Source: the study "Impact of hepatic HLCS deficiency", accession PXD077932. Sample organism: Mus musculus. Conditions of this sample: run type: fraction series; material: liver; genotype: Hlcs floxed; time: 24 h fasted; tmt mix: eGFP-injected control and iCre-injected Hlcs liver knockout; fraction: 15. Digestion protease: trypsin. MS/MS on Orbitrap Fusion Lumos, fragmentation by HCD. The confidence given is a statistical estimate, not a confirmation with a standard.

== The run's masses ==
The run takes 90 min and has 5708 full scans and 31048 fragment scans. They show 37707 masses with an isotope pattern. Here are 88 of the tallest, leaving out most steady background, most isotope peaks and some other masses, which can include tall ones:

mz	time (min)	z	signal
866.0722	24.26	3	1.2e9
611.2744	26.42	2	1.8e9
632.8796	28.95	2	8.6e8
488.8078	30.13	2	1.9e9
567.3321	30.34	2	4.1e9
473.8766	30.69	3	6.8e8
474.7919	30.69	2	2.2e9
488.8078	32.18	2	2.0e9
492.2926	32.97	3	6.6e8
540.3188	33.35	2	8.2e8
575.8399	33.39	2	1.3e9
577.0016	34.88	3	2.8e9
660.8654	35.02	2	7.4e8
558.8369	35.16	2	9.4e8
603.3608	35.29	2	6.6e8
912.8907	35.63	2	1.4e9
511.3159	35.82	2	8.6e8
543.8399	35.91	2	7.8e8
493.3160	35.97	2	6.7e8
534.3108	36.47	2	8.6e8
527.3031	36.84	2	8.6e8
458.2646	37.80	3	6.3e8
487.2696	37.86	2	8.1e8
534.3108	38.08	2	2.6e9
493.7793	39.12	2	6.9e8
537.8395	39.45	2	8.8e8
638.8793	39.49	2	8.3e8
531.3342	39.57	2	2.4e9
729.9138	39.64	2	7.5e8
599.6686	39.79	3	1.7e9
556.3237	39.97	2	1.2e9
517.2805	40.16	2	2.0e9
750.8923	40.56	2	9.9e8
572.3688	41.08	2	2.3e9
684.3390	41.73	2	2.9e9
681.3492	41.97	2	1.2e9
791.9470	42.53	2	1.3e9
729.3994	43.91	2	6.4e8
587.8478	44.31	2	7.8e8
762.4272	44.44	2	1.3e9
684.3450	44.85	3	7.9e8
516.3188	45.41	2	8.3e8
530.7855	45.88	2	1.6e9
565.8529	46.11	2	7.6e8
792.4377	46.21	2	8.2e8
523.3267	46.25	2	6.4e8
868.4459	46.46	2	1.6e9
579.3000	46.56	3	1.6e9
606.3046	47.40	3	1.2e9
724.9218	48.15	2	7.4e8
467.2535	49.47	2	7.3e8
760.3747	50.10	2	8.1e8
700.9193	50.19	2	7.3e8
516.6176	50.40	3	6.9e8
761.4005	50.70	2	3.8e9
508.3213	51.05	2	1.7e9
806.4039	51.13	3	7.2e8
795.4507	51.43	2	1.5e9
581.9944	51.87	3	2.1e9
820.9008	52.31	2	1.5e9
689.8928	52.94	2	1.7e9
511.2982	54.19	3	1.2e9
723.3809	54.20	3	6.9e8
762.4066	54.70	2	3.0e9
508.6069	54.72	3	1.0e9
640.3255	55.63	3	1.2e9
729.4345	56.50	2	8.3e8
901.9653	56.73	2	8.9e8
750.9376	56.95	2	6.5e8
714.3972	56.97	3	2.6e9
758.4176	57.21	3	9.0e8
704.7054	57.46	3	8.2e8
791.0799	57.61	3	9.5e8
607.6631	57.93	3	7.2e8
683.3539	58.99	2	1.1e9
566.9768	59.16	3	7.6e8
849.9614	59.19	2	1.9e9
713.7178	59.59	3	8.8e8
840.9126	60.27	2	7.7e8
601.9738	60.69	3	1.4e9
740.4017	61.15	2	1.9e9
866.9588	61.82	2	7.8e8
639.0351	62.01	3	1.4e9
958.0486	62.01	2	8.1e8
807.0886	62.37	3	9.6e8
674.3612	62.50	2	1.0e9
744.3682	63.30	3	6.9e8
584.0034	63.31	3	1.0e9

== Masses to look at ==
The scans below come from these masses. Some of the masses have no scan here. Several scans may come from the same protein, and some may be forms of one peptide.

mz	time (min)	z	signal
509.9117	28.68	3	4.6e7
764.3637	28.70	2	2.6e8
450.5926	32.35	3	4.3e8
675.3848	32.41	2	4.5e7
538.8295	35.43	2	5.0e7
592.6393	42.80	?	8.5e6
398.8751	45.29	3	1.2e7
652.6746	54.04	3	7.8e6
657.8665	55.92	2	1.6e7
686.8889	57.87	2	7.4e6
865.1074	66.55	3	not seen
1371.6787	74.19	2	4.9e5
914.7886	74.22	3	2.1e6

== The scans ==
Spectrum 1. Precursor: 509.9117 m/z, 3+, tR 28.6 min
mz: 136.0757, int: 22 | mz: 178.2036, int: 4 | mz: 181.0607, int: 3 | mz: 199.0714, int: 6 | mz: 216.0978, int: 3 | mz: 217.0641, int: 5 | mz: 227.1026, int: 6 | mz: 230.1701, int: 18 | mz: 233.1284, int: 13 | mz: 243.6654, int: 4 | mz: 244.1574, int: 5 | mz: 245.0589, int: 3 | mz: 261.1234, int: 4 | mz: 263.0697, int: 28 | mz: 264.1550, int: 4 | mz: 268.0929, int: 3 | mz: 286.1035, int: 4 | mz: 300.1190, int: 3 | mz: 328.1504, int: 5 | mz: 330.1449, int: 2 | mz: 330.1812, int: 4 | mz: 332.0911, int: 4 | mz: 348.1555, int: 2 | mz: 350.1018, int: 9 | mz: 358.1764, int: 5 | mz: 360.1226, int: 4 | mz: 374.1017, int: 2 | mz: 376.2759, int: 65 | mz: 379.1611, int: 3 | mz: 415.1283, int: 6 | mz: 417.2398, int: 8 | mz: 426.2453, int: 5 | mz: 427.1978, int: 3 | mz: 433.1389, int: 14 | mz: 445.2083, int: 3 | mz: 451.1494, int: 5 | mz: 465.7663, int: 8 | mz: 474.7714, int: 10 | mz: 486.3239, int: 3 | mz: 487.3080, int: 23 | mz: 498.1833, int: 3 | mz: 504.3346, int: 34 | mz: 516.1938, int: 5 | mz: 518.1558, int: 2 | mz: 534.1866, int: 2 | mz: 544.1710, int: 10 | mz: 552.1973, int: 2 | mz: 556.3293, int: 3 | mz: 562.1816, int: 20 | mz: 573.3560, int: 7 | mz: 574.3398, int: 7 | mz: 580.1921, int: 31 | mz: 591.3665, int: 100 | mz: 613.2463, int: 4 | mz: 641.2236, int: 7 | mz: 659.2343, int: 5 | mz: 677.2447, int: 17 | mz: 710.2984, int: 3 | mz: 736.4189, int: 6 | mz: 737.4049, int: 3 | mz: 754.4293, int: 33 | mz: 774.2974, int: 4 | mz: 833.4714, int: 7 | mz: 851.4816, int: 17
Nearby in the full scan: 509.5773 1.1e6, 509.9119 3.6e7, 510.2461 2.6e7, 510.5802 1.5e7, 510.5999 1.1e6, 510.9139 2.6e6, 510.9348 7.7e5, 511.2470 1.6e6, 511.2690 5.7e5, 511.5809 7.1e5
Match: M[Oxidation]DSTEPPYSQK[TMT6plex] (confident)
Source protein: Elongation factor 1-alpha 1 (Eef1a1, P10126)
Annotated peaks: 136.0757 (Y immonium) | 199.0714 (b2-CH4SO) | 216.0978 (int. SQ) | 227.1026 (int. EP) | 230.1701 (tag ion) | 233.1284 (int. PY-CO) | 244.1574 (y2-NH3(2+)) | 245.0589 (b2-H2O) | 261.1234 (int. PY) | 263.0697 (b2) | 286.1035 (b3-CH4SO) | 328.1504 (int. TEP) | 330.1449 (int. PYS-H2O) | 332.0911 (b3-H2O) | 348.1555 (int. PYS) | 350.1018 (b3) | 358.1764 (int. PPY) | 376.2759 (y1) | 379.1611 (int. YSQ) | 417.2398 (y5-H2O(2+)) | 426.2453 (y5(2+)) | 433.1389 (b4-H2O) | 445.2083 (int. PPYS) | 451.1494 (b4) | 465.7663 (y6-H2O(2+)) | 474.7714 (y6(2+)) | 486.3239 (y2-H2O) | 487.3080 (y2-NH3) | 504.3346 (y2) | 516.1938 (b5-CH4SO) | 552.1973 (a5) | 562.1816 (b5-H2O) | 573.3560 (y3-H2O) | 574.3398 (y3-NH3) | 580.1921 (b5) | 591.3665 (y3) | 613.2463 (b6-CH4SO) | 659.2343 (b6-H2O) | 677.2447 (b6) | 710.2984 (b7-CH4SO) | 736.4189 (y4-H2O) | 737.4049 (y4-NH3) | 754.4293 (y4) | 774.2974 (b7) | 833.4714 (y5-H2O) | 851.4816 (y5)

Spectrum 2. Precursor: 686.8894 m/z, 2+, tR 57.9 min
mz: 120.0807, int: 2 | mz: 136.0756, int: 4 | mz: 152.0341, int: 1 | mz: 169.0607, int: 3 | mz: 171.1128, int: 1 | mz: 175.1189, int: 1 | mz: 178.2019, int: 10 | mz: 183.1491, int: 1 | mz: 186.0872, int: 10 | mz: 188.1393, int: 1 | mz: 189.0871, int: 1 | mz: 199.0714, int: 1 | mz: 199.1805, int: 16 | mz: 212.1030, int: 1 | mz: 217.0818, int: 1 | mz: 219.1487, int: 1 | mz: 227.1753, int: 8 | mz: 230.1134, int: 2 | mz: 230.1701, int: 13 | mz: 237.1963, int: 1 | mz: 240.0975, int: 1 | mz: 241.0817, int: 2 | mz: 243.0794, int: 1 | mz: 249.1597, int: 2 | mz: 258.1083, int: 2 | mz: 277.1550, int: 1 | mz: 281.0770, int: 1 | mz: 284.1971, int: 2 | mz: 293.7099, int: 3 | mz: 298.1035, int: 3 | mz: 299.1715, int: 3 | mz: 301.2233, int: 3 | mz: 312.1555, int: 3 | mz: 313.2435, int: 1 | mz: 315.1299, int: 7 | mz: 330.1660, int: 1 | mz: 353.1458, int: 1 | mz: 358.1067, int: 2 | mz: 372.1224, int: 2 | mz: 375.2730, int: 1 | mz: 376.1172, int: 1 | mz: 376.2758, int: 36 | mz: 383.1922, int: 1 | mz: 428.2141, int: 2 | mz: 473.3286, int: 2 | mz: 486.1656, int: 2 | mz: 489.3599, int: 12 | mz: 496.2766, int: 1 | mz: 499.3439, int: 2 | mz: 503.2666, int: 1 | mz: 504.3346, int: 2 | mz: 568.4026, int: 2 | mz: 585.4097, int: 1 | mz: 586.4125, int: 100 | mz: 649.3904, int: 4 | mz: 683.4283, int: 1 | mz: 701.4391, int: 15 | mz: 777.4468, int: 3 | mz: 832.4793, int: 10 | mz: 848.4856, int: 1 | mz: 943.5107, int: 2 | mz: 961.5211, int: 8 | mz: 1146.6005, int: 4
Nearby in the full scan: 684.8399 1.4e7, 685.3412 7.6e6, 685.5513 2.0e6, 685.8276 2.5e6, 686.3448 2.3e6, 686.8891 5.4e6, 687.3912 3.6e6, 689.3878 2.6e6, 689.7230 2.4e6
Match: LLGQEMDPLK[TMT6plex] (confident)
Source protein: Kynurenine--oxoglutarate transaminase 1 (Kyat1, Q8BTY1)
Annotated peaks: 171.1128 (int. LG) | 186.0872 (int. GQ) | 199.1805 (a2) | 227.1753 (b2) | 230.1134 (int. QE-CO) | 230.1701 (tag ion) | 240.0975 (int. QE-H2O) | 258.1083 (int. QE) | 284.1971 (b3) | 299.1715 (int. LGQ) | 315.1299 (int. GQE) | 358.1067 (int. EMD-H2O) | 376.1172 (int. EMD) | 376.2758 (y1) | 428.2141 (int. LGQE) | 489.3599 (y2) | 568.4026 (y3-H2O) | 586.4125 (y3) | 683.4283 (y4-H2O) | 701.4391 (y4) | 832.4793 (y5) | 943.5107 (y6-H2O) | 961.5211 (y6) | 1146.6005 (y8)

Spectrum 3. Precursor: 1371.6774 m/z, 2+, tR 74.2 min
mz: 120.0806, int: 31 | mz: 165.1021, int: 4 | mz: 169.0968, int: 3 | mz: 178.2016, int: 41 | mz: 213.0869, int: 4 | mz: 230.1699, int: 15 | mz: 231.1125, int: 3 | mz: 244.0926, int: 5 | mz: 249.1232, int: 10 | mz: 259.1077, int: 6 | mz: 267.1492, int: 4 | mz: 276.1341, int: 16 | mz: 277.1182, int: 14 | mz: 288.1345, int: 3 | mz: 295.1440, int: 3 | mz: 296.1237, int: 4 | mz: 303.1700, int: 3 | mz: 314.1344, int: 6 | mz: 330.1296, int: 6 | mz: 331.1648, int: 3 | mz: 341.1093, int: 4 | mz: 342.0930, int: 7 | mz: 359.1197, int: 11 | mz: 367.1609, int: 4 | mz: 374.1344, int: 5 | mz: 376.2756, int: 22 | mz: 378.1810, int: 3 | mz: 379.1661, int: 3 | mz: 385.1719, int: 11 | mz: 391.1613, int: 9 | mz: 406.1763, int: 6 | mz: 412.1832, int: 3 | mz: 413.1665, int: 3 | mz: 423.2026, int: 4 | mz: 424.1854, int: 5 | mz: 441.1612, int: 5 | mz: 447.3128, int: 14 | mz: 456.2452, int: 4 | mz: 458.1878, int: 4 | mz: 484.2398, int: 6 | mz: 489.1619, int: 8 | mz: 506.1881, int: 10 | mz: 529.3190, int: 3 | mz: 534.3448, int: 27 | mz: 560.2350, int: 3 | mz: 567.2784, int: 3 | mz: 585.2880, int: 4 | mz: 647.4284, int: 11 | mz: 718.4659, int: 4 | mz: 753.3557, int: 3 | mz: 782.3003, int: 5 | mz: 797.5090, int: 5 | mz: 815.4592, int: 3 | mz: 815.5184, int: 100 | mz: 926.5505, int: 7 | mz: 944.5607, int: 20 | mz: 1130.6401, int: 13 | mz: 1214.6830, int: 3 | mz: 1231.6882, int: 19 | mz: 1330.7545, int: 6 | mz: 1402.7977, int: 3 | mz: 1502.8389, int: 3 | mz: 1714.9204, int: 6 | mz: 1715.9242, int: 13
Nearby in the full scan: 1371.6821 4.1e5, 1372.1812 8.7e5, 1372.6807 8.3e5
Match: EFFQDDVFPDTAVTWEPALSAK[TMT6plex] (confident)
Source protein: Coronin-7 (Coro7, Q9D2V7)
Annotated peaks: 120.0806 (F immonium) | 169.0968 (int. PA) | 213.0869 (int. PD) | 230.1699 (tag ion) | 244.0926 (int. QD) | 249.1232 (a2) | 259.1077 (b2-H2O) | 267.1492 (int. FF-CO) | 276.1341 (int. FQ) | 277.1182 (b2) | 288.1345 (int. TW) | 295.1440 (int. FF) | 296.1237 (int. PDT-H2O) | 314.1344 (int. PDT) | 330.1296 (int. DDV) | 359.1197 (int. QDD) | 376.2756 (y1) | 385.1719 (int. PDTA) | 391.1613 (int. FQD) | 406.1763 (b3-H2O) | 423.2026 (int. FFQ) | 424.1854 (b3) | 447.3128 (y2) | 458.1878 (int. QDDV) | 484.2398 (int. PDTAV) | 506.1881 (int. FQDD) | 534.3448 (y3) | 585.2880 (int. PDTAVT) | 647.4284 (y4) | 718.4659 (y5) | 782.3003 (b6) | 797.5090 (y6-H2O) | 815.5184 (y6) | 926.5505 (y7-H2O) | 944.5607 (y7) | 1130.6401 (y8) | 1231.6882 (y9) | 1330.7545 (y10) | 1502.8389 (y12) | 1714.9204 (y14) | 1715.9242 (y14 13C)

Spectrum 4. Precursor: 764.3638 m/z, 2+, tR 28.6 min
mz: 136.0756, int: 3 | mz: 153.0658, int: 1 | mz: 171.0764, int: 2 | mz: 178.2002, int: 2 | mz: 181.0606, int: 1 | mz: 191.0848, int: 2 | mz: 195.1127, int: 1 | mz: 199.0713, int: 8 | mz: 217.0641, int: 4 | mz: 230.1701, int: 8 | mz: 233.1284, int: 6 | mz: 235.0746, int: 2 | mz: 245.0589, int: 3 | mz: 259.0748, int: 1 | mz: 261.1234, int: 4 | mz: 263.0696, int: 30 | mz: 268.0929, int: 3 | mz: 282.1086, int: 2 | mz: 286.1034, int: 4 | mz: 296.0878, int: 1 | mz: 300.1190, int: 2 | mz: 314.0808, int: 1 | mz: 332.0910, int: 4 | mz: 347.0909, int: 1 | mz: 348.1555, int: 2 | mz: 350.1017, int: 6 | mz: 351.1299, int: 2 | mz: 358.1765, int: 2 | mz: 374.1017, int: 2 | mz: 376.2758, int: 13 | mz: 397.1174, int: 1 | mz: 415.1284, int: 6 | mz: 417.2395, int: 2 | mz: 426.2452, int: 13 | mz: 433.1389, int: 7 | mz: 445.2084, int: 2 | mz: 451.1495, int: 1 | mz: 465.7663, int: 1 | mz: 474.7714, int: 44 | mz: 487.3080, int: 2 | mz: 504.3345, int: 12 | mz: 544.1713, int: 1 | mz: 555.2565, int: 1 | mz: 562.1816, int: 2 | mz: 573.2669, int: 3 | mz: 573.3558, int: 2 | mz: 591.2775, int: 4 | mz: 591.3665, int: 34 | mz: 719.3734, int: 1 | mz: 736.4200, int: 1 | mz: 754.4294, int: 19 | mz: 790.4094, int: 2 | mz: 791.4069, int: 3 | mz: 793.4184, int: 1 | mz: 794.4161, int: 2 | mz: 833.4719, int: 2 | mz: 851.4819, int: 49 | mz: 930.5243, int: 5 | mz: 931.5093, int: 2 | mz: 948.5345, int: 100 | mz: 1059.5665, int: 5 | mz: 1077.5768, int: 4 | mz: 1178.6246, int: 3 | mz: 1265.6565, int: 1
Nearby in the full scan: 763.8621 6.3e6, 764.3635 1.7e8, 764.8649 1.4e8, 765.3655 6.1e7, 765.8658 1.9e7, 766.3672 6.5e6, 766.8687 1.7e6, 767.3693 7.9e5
The same neutral mass as scan 1, in a different charge state and at about the same time. The peaks in common include scan 1's b4, y1, y2, y3, y4, y5, y5(2+) and y6(2+).
Match: M[Oxidation]DSTEPPYSQK[TMT6plex] (confident)
Source protein: Elongation factor 1-alpha 1 (Eef1a1, P10126)
Annotated peaks: 136.0756 (Y immonium) | 195.1127 (int. PP) | 199.0713 (b2-CH4SO) | 230.1701 (tag ion) | 233.1284 (int. PY-CO) | 235.0746 (a2) | 245.0589 (b2-H2O) | 261.1234 (int. PY) | 263.0696 (b2) | 286.1034 (b3-CH4SO) | 332.0910 (b3-H2O) | 348.1555 (int. PYS) | 350.1017 (b3) | 358.1765 (int. PPY) | 376.2758 (y1) | 417.2395 (y5-H2O(2+)) | 426.2452 (y5(2+)) | 433.1389 (b4-H2O) | 445.2084 (int. PPYS) | 451.1495 (b4) | 465.7663 (y6-H2O(2+)) | 474.7714 (y6(2+)) | 487.3080 (y2-NH3) | 504.3345 (y2) | 562.1816 (b5-H2O) | 573.2669 (int. PPYSQ) | 573.3558 (y3-H2O) | 591.3665 (y3) | 736.4200 (y4-H2O) | 754.4294 (y4) | 833.4719 (y5-H2O) | 851.4819 (y5) | 930.5243 (y6-H2O) | 931.5093 (y6-NH3) | 948.5345 (y6) | 1059.5665 (y7-H2O) | 1077.5768 (y7) | 1178.6246 (y8) | 1265.6565 (y9)

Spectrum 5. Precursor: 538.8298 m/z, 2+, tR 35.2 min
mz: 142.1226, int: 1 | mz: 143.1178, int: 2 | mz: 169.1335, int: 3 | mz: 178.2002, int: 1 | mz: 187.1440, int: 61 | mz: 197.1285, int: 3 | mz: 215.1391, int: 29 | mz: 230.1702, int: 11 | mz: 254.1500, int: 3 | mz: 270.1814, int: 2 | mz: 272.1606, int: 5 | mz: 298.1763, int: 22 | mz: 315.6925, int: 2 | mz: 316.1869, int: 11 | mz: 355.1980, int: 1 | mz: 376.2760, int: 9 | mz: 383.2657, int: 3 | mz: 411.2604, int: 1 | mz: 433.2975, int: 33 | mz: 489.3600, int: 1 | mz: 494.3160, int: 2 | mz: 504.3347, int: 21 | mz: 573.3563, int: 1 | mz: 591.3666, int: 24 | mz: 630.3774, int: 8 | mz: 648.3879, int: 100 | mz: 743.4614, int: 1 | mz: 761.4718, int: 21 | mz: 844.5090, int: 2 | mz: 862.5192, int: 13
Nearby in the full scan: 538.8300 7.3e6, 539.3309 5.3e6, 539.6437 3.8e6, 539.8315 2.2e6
Match: TLTIGSAGK[TMT6plex] (confident)
Source protein: Kynurenine--oxoglutarate transaminase 1 (Kyat1, Q8BTY1) (or a close relative)
Annotated peaks: 187.1440 (a2) | 197.1285 (b2-H2O) | 215.1391 (b2) | 230.1702 (tag ion) | 254.1500 (int. TIG-H2O) | 272.1606 (int. TIG) | 298.1763 (b3-H2O) | 315.6925 (y5-H2O(2+)) | 316.1869 (b3) | 376.2760 (y1) | 411.2604 (b4-H2O) | 433.2975 (y2) | 504.3347 (y3) | 573.3563 (y4-H2O) | 591.3666 (y4) | 630.3774 (y5-H2O) | 648.3879 (y5) | 743.4614 (y6-H2O) | 761.4718 (y6) | 844.5090 (y7-H2O) | 862.5192 (y7)

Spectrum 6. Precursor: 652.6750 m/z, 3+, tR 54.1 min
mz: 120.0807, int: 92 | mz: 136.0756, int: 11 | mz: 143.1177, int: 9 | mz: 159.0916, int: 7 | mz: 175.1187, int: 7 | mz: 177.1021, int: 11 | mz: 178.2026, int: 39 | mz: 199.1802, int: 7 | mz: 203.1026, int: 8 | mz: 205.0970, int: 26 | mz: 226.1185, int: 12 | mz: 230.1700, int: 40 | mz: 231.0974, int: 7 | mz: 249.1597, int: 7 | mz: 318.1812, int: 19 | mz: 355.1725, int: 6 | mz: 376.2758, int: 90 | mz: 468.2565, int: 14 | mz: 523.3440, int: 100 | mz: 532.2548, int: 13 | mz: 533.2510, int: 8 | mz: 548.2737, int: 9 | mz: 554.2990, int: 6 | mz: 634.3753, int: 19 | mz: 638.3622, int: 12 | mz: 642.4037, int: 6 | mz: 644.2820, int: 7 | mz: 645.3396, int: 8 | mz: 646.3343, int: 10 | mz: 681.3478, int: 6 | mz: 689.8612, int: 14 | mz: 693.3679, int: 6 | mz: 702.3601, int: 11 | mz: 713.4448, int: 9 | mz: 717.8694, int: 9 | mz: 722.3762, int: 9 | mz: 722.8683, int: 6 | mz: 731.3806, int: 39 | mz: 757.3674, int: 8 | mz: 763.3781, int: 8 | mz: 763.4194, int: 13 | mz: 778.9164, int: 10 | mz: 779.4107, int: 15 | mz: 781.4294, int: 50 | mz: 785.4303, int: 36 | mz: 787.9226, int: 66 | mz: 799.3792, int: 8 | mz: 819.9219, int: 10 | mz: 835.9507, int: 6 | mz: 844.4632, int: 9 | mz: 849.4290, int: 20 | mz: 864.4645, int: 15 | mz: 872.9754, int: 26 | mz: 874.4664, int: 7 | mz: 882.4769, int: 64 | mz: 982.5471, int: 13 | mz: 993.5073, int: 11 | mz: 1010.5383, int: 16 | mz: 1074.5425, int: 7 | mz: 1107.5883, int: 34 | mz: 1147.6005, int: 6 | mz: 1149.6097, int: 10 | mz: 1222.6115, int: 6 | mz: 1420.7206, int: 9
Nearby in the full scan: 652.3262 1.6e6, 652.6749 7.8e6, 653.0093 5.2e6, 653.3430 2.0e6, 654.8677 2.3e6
Match: FGIIM[Oxidation]RDPQTEEFK[TMT6plex] (confident)
Source protein: 17S U2 SnRNP complex component HTATSF1 (Htatsf1, Q8BGC0)
Annotated peaks: 120.0807 (F immonium) | 177.1021 (a2) | 203.1026 (int. TE-CO) | 205.0970 (b2) | 226.1185 (int. PQ) | 230.1700 (tag ion) | 231.0974 (int. TE) | 318.1812 (b3) | 376.2758 (y1) | 523.3440 (y2) | 532.2548 (int. IM[Oxidation]RD) | 554.2990 (y7(2+)) | 634.3753 (y3-H2O) | 681.3478 (y9-NH3(2+)) | 689.8612 (y9(2+)) | 731.3806 (y10-CH4SO(2+)) | 763.3781 (y10(2+)) | 763.4194 (y4-H2O) | 781.4294 (y4) | 785.4303 (b7-CH4SO) | 787.9226 (y11-CH4SO(2+)) | 819.9219 (y11(2+)) | 849.4290 (b7) | 864.4645 (y5-H2O) | 882.4769 (y5) | 993.5073 (y6-NH3) | 1010.5383 (y6) | 1074.5425 (b9) | 1107.5883 (y7) | 1222.6115 (y8)

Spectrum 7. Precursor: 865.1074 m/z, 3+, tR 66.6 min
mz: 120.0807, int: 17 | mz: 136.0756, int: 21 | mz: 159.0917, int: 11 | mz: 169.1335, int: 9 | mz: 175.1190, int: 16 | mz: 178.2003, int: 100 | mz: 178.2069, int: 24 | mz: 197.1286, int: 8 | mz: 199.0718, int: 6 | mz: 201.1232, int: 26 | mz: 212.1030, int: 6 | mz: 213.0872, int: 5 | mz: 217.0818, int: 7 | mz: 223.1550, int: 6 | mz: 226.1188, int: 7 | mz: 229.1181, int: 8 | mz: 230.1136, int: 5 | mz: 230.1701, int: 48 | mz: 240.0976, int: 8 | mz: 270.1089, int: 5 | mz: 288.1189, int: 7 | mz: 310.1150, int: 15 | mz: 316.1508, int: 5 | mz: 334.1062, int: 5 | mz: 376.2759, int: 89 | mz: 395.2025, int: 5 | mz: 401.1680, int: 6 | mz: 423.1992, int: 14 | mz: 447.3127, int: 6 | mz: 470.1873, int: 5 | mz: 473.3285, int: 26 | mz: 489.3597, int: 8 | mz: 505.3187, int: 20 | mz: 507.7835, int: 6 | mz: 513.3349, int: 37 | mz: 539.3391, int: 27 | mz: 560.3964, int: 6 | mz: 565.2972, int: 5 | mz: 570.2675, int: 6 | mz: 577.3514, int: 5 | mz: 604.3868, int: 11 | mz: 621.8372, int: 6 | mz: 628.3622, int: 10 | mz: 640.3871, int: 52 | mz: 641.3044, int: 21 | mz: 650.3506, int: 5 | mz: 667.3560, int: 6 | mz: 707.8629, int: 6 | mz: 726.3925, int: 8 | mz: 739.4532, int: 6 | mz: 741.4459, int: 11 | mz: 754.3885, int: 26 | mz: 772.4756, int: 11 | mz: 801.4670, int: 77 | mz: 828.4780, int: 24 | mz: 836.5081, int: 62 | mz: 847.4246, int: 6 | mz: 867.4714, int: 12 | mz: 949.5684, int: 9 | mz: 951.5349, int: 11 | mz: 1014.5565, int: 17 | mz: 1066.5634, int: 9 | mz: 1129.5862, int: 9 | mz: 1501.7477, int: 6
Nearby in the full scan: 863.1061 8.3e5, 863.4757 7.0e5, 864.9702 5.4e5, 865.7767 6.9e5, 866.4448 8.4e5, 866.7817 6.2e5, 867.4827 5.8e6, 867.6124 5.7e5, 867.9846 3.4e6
Match: GDHLFALLSSETQQDDPVTYK[TMT6plex] (confident)
Source protein: Putative helicase MOV-10 (Mov10, P23249)
Annotated peaks: 120.0807 (F immonium) | 136.0756 (Y immonium) | 212.1030 (b4(2+)) | 230.1701 (tag ion) | 310.1150 (b3) | 376.2759 (y1) | 395.2025 (a4) | 423.1992 (b4) | 539.3391 (y2) | 570.2675 (b5) | 640.3871 (y3) | 641.3044 (b6) | 726.3925 (a7) | 739.4532 (y4) | 754.3885 (b7) | 836.5081 (y5) | 867.4714 (b8) | 951.5349 (y6) | 1066.5634 (y7)

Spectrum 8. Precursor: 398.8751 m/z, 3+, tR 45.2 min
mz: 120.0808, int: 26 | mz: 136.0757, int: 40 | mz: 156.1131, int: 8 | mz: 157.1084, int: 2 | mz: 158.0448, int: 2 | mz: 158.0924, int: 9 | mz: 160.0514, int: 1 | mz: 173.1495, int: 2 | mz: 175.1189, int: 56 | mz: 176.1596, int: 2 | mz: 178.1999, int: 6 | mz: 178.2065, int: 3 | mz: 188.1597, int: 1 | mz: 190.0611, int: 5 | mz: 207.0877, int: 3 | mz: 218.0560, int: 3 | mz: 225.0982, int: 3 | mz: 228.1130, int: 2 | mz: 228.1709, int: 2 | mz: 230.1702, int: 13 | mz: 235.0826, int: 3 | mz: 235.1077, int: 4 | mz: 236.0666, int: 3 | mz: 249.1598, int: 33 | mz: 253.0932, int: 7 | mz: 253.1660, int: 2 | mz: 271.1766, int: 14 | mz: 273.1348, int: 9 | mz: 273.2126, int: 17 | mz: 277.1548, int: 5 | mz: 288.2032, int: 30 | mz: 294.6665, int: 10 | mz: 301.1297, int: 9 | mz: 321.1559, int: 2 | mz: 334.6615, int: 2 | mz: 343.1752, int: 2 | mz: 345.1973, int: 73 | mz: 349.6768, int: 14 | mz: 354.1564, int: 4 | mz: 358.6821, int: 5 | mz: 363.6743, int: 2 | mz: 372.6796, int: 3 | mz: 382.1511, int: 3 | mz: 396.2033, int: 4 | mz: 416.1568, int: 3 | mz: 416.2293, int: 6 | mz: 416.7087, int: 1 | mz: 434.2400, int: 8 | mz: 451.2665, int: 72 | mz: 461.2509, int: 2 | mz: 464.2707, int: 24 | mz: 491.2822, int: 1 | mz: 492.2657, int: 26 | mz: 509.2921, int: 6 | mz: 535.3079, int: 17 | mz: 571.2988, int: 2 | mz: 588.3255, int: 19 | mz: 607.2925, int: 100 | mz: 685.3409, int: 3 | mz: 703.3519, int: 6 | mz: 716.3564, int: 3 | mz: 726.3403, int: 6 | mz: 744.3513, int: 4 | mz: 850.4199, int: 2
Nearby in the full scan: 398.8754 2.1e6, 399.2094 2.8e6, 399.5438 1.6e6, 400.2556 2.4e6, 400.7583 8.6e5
Match: [TMT6plex]-DFDHYIR (confident)
Source protein: Kynurenine--oxoglutarate transaminase 1 (Kyat1, Q8BTY1)
Annotated peaks: 120.0808 (F immonium) | 136.0757 (Y immonium) | 157.1084 (y1-H2O) | 158.0924 (y1-NH3) | 175.1189 (y1) | 225.0982 (int. DH-CO) | 230.1702 (tag ion) | 249.1598 (int. YI-CO) | 253.0932 (int. DH) | 271.1766 (y2-NH3) | 273.1348 (int. HY-CO) | 277.1548 (int. YI) | 288.2032 (y2) | 294.6665 (y4(2+)) | 301.1297 (int. HY) | 343.1752 (y5-H2O(2+)) | 345.1973 (b1) | 363.6743 (b4-H2O(2+)) | 372.6796 (b4(2+)) | 416.1568 (int. DHY) | 416.7087 (y6-H2O(2+)) | 434.2400 (y3-NH3) | 451.2665 (y3) | 464.2707 (a2) | 492.2657 (b2) | 571.2988 (y4-NH3) | 588.3255 (y4) | 607.2925 (b3) | 685.3409 (y5-H2O) | 703.3519 (y5) | 716.3564 (a4) | 726.3403 (b4-H2O) | 744.3513 (b4) | 850.4199 (y6)

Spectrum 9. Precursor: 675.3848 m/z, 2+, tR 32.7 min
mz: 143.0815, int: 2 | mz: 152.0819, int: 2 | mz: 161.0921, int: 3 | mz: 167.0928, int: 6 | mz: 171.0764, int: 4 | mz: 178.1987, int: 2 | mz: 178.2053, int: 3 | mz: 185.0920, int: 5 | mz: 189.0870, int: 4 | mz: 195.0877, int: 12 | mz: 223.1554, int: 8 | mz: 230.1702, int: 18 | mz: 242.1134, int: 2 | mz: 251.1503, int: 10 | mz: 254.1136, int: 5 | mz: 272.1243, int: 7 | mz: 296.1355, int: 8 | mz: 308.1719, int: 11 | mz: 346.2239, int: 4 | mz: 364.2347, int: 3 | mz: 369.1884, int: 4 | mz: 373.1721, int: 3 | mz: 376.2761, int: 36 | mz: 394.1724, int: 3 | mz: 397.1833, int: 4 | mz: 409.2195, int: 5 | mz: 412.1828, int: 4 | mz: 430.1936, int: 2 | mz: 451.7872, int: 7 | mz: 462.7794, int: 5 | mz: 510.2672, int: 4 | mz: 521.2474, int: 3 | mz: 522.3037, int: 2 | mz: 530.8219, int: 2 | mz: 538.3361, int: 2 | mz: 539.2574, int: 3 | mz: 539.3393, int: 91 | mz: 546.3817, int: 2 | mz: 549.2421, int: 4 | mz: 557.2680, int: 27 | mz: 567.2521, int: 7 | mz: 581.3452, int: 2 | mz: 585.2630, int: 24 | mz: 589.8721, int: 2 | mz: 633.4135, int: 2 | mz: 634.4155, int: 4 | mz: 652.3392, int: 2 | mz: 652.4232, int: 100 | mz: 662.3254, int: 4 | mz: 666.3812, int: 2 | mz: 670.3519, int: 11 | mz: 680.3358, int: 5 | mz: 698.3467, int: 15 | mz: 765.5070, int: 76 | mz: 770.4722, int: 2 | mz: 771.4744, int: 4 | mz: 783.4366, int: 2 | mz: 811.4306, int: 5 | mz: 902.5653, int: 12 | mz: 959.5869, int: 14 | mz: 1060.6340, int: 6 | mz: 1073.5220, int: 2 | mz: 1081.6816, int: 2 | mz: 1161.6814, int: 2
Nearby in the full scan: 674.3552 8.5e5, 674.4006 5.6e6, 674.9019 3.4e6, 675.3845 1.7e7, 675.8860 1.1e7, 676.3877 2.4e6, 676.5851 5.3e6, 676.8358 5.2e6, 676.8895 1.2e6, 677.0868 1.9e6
Match: STTTGHLIYK[TMT6plex] (confident)
Source protein: Elongation factor 1-alpha 1 (Eef1a1, P10126) (or a close relative)
Annotated peaks: 161.0921 (a2) | 167.0928 (int. GH-CO) | 171.0764 (b2-H2O) | 189.0870 (b2) | 195.0877 (int. GH) | 223.1554 (int. HL-CO) | 230.1702 (tag ion) | 251.1503 (int. HL) | 272.1243 (b3-H2O) | 296.1355 (int. TGH) | 308.1719 (int. GHL) | 364.2347 (int. HLI) | 373.1721 (b4-H2O) | 376.2761 (y1) | 397.1833 (int. TTGH) | 409.2195 (int. TGHL) | 430.1936 (b5-H2O) | 451.7872 (y5(2+)) | 530.8219 (y7(2+)) | 539.3393 (y2) | 557.2680 (a6) | 567.2521 (b6-H2O) | 581.3452 (y8(2+)) | 585.2630 (b6) | 634.4155 (y3-H2O) | 652.4232 (y3) | 666.3812 (parent-H2O(2+)) | 670.3519 (a7) | 680.3358 (b7-H2O) | 698.3467 (b7) | 765.5070 (y4) | 783.4366 (a8) | 811.4306 (b8) | 902.5653 (y5) | 959.5869 (y6) | 1060.6340 (y7) | 1161.6814 (y8)

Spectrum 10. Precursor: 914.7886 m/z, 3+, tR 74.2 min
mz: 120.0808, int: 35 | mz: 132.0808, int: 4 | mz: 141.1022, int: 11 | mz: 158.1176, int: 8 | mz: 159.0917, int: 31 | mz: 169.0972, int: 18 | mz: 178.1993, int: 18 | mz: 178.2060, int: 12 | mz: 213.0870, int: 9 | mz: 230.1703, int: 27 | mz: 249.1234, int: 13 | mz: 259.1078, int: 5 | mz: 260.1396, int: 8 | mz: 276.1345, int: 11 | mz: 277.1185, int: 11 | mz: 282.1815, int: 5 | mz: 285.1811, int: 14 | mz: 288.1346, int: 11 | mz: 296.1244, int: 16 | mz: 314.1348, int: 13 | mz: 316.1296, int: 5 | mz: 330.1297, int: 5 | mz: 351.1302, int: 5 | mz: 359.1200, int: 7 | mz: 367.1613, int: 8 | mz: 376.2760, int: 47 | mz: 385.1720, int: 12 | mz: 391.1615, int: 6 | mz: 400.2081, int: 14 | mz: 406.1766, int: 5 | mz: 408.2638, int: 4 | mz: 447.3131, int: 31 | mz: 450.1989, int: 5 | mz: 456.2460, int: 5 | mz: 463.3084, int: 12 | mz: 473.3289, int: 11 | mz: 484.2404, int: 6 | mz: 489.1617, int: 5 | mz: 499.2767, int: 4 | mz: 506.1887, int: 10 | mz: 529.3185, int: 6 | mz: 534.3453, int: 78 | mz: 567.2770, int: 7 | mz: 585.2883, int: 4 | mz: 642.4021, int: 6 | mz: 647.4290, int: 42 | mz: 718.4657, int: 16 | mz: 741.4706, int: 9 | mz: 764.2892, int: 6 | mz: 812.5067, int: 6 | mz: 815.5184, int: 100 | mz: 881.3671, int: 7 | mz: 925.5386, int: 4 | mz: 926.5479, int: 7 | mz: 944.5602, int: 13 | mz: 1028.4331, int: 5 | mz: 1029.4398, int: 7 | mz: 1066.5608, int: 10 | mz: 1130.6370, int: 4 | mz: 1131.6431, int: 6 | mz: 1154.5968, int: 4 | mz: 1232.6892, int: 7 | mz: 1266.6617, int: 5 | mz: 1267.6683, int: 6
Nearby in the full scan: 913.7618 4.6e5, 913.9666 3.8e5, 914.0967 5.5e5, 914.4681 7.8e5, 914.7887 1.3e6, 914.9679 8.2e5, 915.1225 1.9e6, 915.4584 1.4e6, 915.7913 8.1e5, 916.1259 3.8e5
The same neutral mass as scan 3, in a different charge state and at about the same time. The peaks in common include scan 3's y1, y2, y3, y4, y5, y6, y7 and y8.
Match: EFFQDDVFPDTAVTWEPALSAK[TMT6plex] (confident)
Source protein: Coronin-7 (Coro7, Q9D2V7)
Annotated peaks: 120.0808 (F immonium) | 141.1022 (int. PA-CO) | 159.0917 (W immonium) | 169.0972 (int. PA) | 213.0870 (int. PD) | 230.1703 (tag ion) | 249.1234 (a2) | 259.1078 (b2-H2O) | 260.1396 (int. TW-CO) | 276.1345 (int. FQ) | 277.1185 (b2) | 282.1815 (int. PAL) | 288.1346 (int. TW) | 296.1244 (int. PDT-H2O) | 314.1348 (int. PDT) | 316.1296 (int. WE) | 330.1297 (int. DDV) | 359.1200 (int. QDD) | 376.2760 (y1) | 385.1720 (int. PDTA) | 391.1615 (int. FQD) | 406.1766 (b3-H2O) | 408.2638 (y6(2+)) | 447.3131 (y2) | 484.2404 (int. PDTAV) | 506.1887 (int. FQDD) | 534.3453 (y3) | 585.2883 (int. PDTAVT) | 647.4290 (y4) | 718.4657 (y5) | 764.2892 (b6-H2O) | 815.5184 (y6) | 881.3671 (b7) | 926.5479 (y7-H2O) | 944.5602 (y7) | 1028.4331 (b8) | 1130.6370 (y8) | 1131.6431 (y8 13C)

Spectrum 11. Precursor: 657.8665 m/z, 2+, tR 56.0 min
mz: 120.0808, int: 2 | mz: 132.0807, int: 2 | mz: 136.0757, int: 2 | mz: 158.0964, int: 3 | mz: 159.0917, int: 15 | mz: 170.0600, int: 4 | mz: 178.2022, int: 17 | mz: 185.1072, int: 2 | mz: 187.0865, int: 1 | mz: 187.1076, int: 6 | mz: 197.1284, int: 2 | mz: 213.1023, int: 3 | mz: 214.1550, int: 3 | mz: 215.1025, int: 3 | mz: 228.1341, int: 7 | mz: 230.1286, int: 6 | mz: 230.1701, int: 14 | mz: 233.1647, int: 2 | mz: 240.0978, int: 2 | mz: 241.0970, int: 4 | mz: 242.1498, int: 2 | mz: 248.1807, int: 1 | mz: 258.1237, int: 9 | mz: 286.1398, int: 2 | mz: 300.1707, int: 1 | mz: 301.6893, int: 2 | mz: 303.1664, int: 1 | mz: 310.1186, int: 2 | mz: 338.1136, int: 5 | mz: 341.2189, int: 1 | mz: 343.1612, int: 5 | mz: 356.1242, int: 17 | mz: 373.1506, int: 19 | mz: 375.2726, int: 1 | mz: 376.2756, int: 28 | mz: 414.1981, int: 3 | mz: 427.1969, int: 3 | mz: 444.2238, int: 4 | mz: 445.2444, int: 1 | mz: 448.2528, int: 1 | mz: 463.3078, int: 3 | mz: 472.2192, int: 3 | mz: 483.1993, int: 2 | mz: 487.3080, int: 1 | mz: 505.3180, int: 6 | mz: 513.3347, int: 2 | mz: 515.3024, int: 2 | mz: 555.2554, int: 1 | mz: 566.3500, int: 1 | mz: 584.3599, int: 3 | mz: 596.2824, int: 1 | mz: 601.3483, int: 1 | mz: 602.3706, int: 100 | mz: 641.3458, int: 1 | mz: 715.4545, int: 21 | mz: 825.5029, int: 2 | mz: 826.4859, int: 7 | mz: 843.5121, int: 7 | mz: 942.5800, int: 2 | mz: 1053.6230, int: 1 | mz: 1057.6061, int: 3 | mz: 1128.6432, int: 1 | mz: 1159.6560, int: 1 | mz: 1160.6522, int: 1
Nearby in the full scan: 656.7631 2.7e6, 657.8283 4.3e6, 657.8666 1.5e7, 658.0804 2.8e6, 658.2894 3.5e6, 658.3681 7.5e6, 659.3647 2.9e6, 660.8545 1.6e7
Match: WADVQLPEK[TMT6plex] (confident)
Source protein: Putative helicase MOV-10 (Mov10, P23249)
Annotated peaks: 159.0917 (W immonium) | 187.1076 (int. DV-CO) | 214.1550 (int. QL-CO) | 215.1025 (int. DV) | 228.1341 (int. VQ) | 230.1286 (a2) | 230.1701 (tag ion) | 242.1498 (int. QL) | 258.1237 (b2) | 286.1398 (int. ADV) | 341.2189 (int. VQL) | 343.1612 (int. DVQ) | 373.1506 (b3) | 376.2756 (y1) | 414.1981 (int. ADVQ) | 444.2238 (a4) | 472.2192 (b4) | 487.3080 (y2-H2O) | 505.3180 (y2) | 584.3599 (y3-H2O) | 602.3706 (y3) | 715.4545 (y4) | 825.5029 (y5-H2O) | 826.4859 (y5-NH3) | 843.5121 (y5) | 942.5800 (y6) | 1057.6061 (y7) | 1128.6432 (y8)

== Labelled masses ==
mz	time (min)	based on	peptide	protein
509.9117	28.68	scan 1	M[Oxidation]DSTEPPYSQK[TMT6plex]	Eef1a1
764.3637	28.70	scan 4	M[Oxidation]DSTEPPYSQK[TMT6plex]	Eef1a1
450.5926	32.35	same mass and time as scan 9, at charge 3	STTTGHLIYK[TMT6plex]	Eef1a1 (or a close relative)
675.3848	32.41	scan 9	STTTGHLIYK[TMT6plex]	Eef1a1 (or a close relative)
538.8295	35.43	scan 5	TLTIGSAGK[TMT6plex]	Kyat1 (or a close relative)
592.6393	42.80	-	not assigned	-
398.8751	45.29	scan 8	[TMT6plex]-DFDHYIR	Kyat1
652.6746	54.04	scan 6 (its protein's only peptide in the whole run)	FGIIM[Oxidation]RDPQTEEFK[TMT6plex]	Htatsf1 (rests on one peptide)
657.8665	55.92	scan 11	WADVQLPEK[TMT6plex]	Mov10
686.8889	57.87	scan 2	LLGQEMDPLK[TMT6plex]	Kyat1
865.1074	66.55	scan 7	GDHLFALLSSETQQDDPVTYK[TMT6plex]	Mov10
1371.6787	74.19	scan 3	EFFQDDVFPDTAVTWEPALSAK[TMT6plex]	Coro7
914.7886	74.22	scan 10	EFFQDDVFPDTAVTWEPALSAK[TMT6plex]	Coro7

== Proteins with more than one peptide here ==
- Scans 1, 4 and 9: 2 peptides of Elongation factor 1-alpha 1 (Eef1a1, P10126). These scans cover residues 21-30 and 155-165 of its 462 residues. 1 of the peptides could also come from a close relative.
- Scans 2, 5 and 8: 3 peptides of Kynurenine--oxoglutarate transaminase 1 (Kyat1, Q8BTY1). These scans cover residues 83-92, 239-247 and 392-398 of its 424 residues. 1 of the peptides could also come from a close relative.
- Scans 7 and 11: 2 peptides of Putative helicase MOV-10 (Mov10, P23249). These scans cover residues 82-90 and 395-415 of its 1004 residues.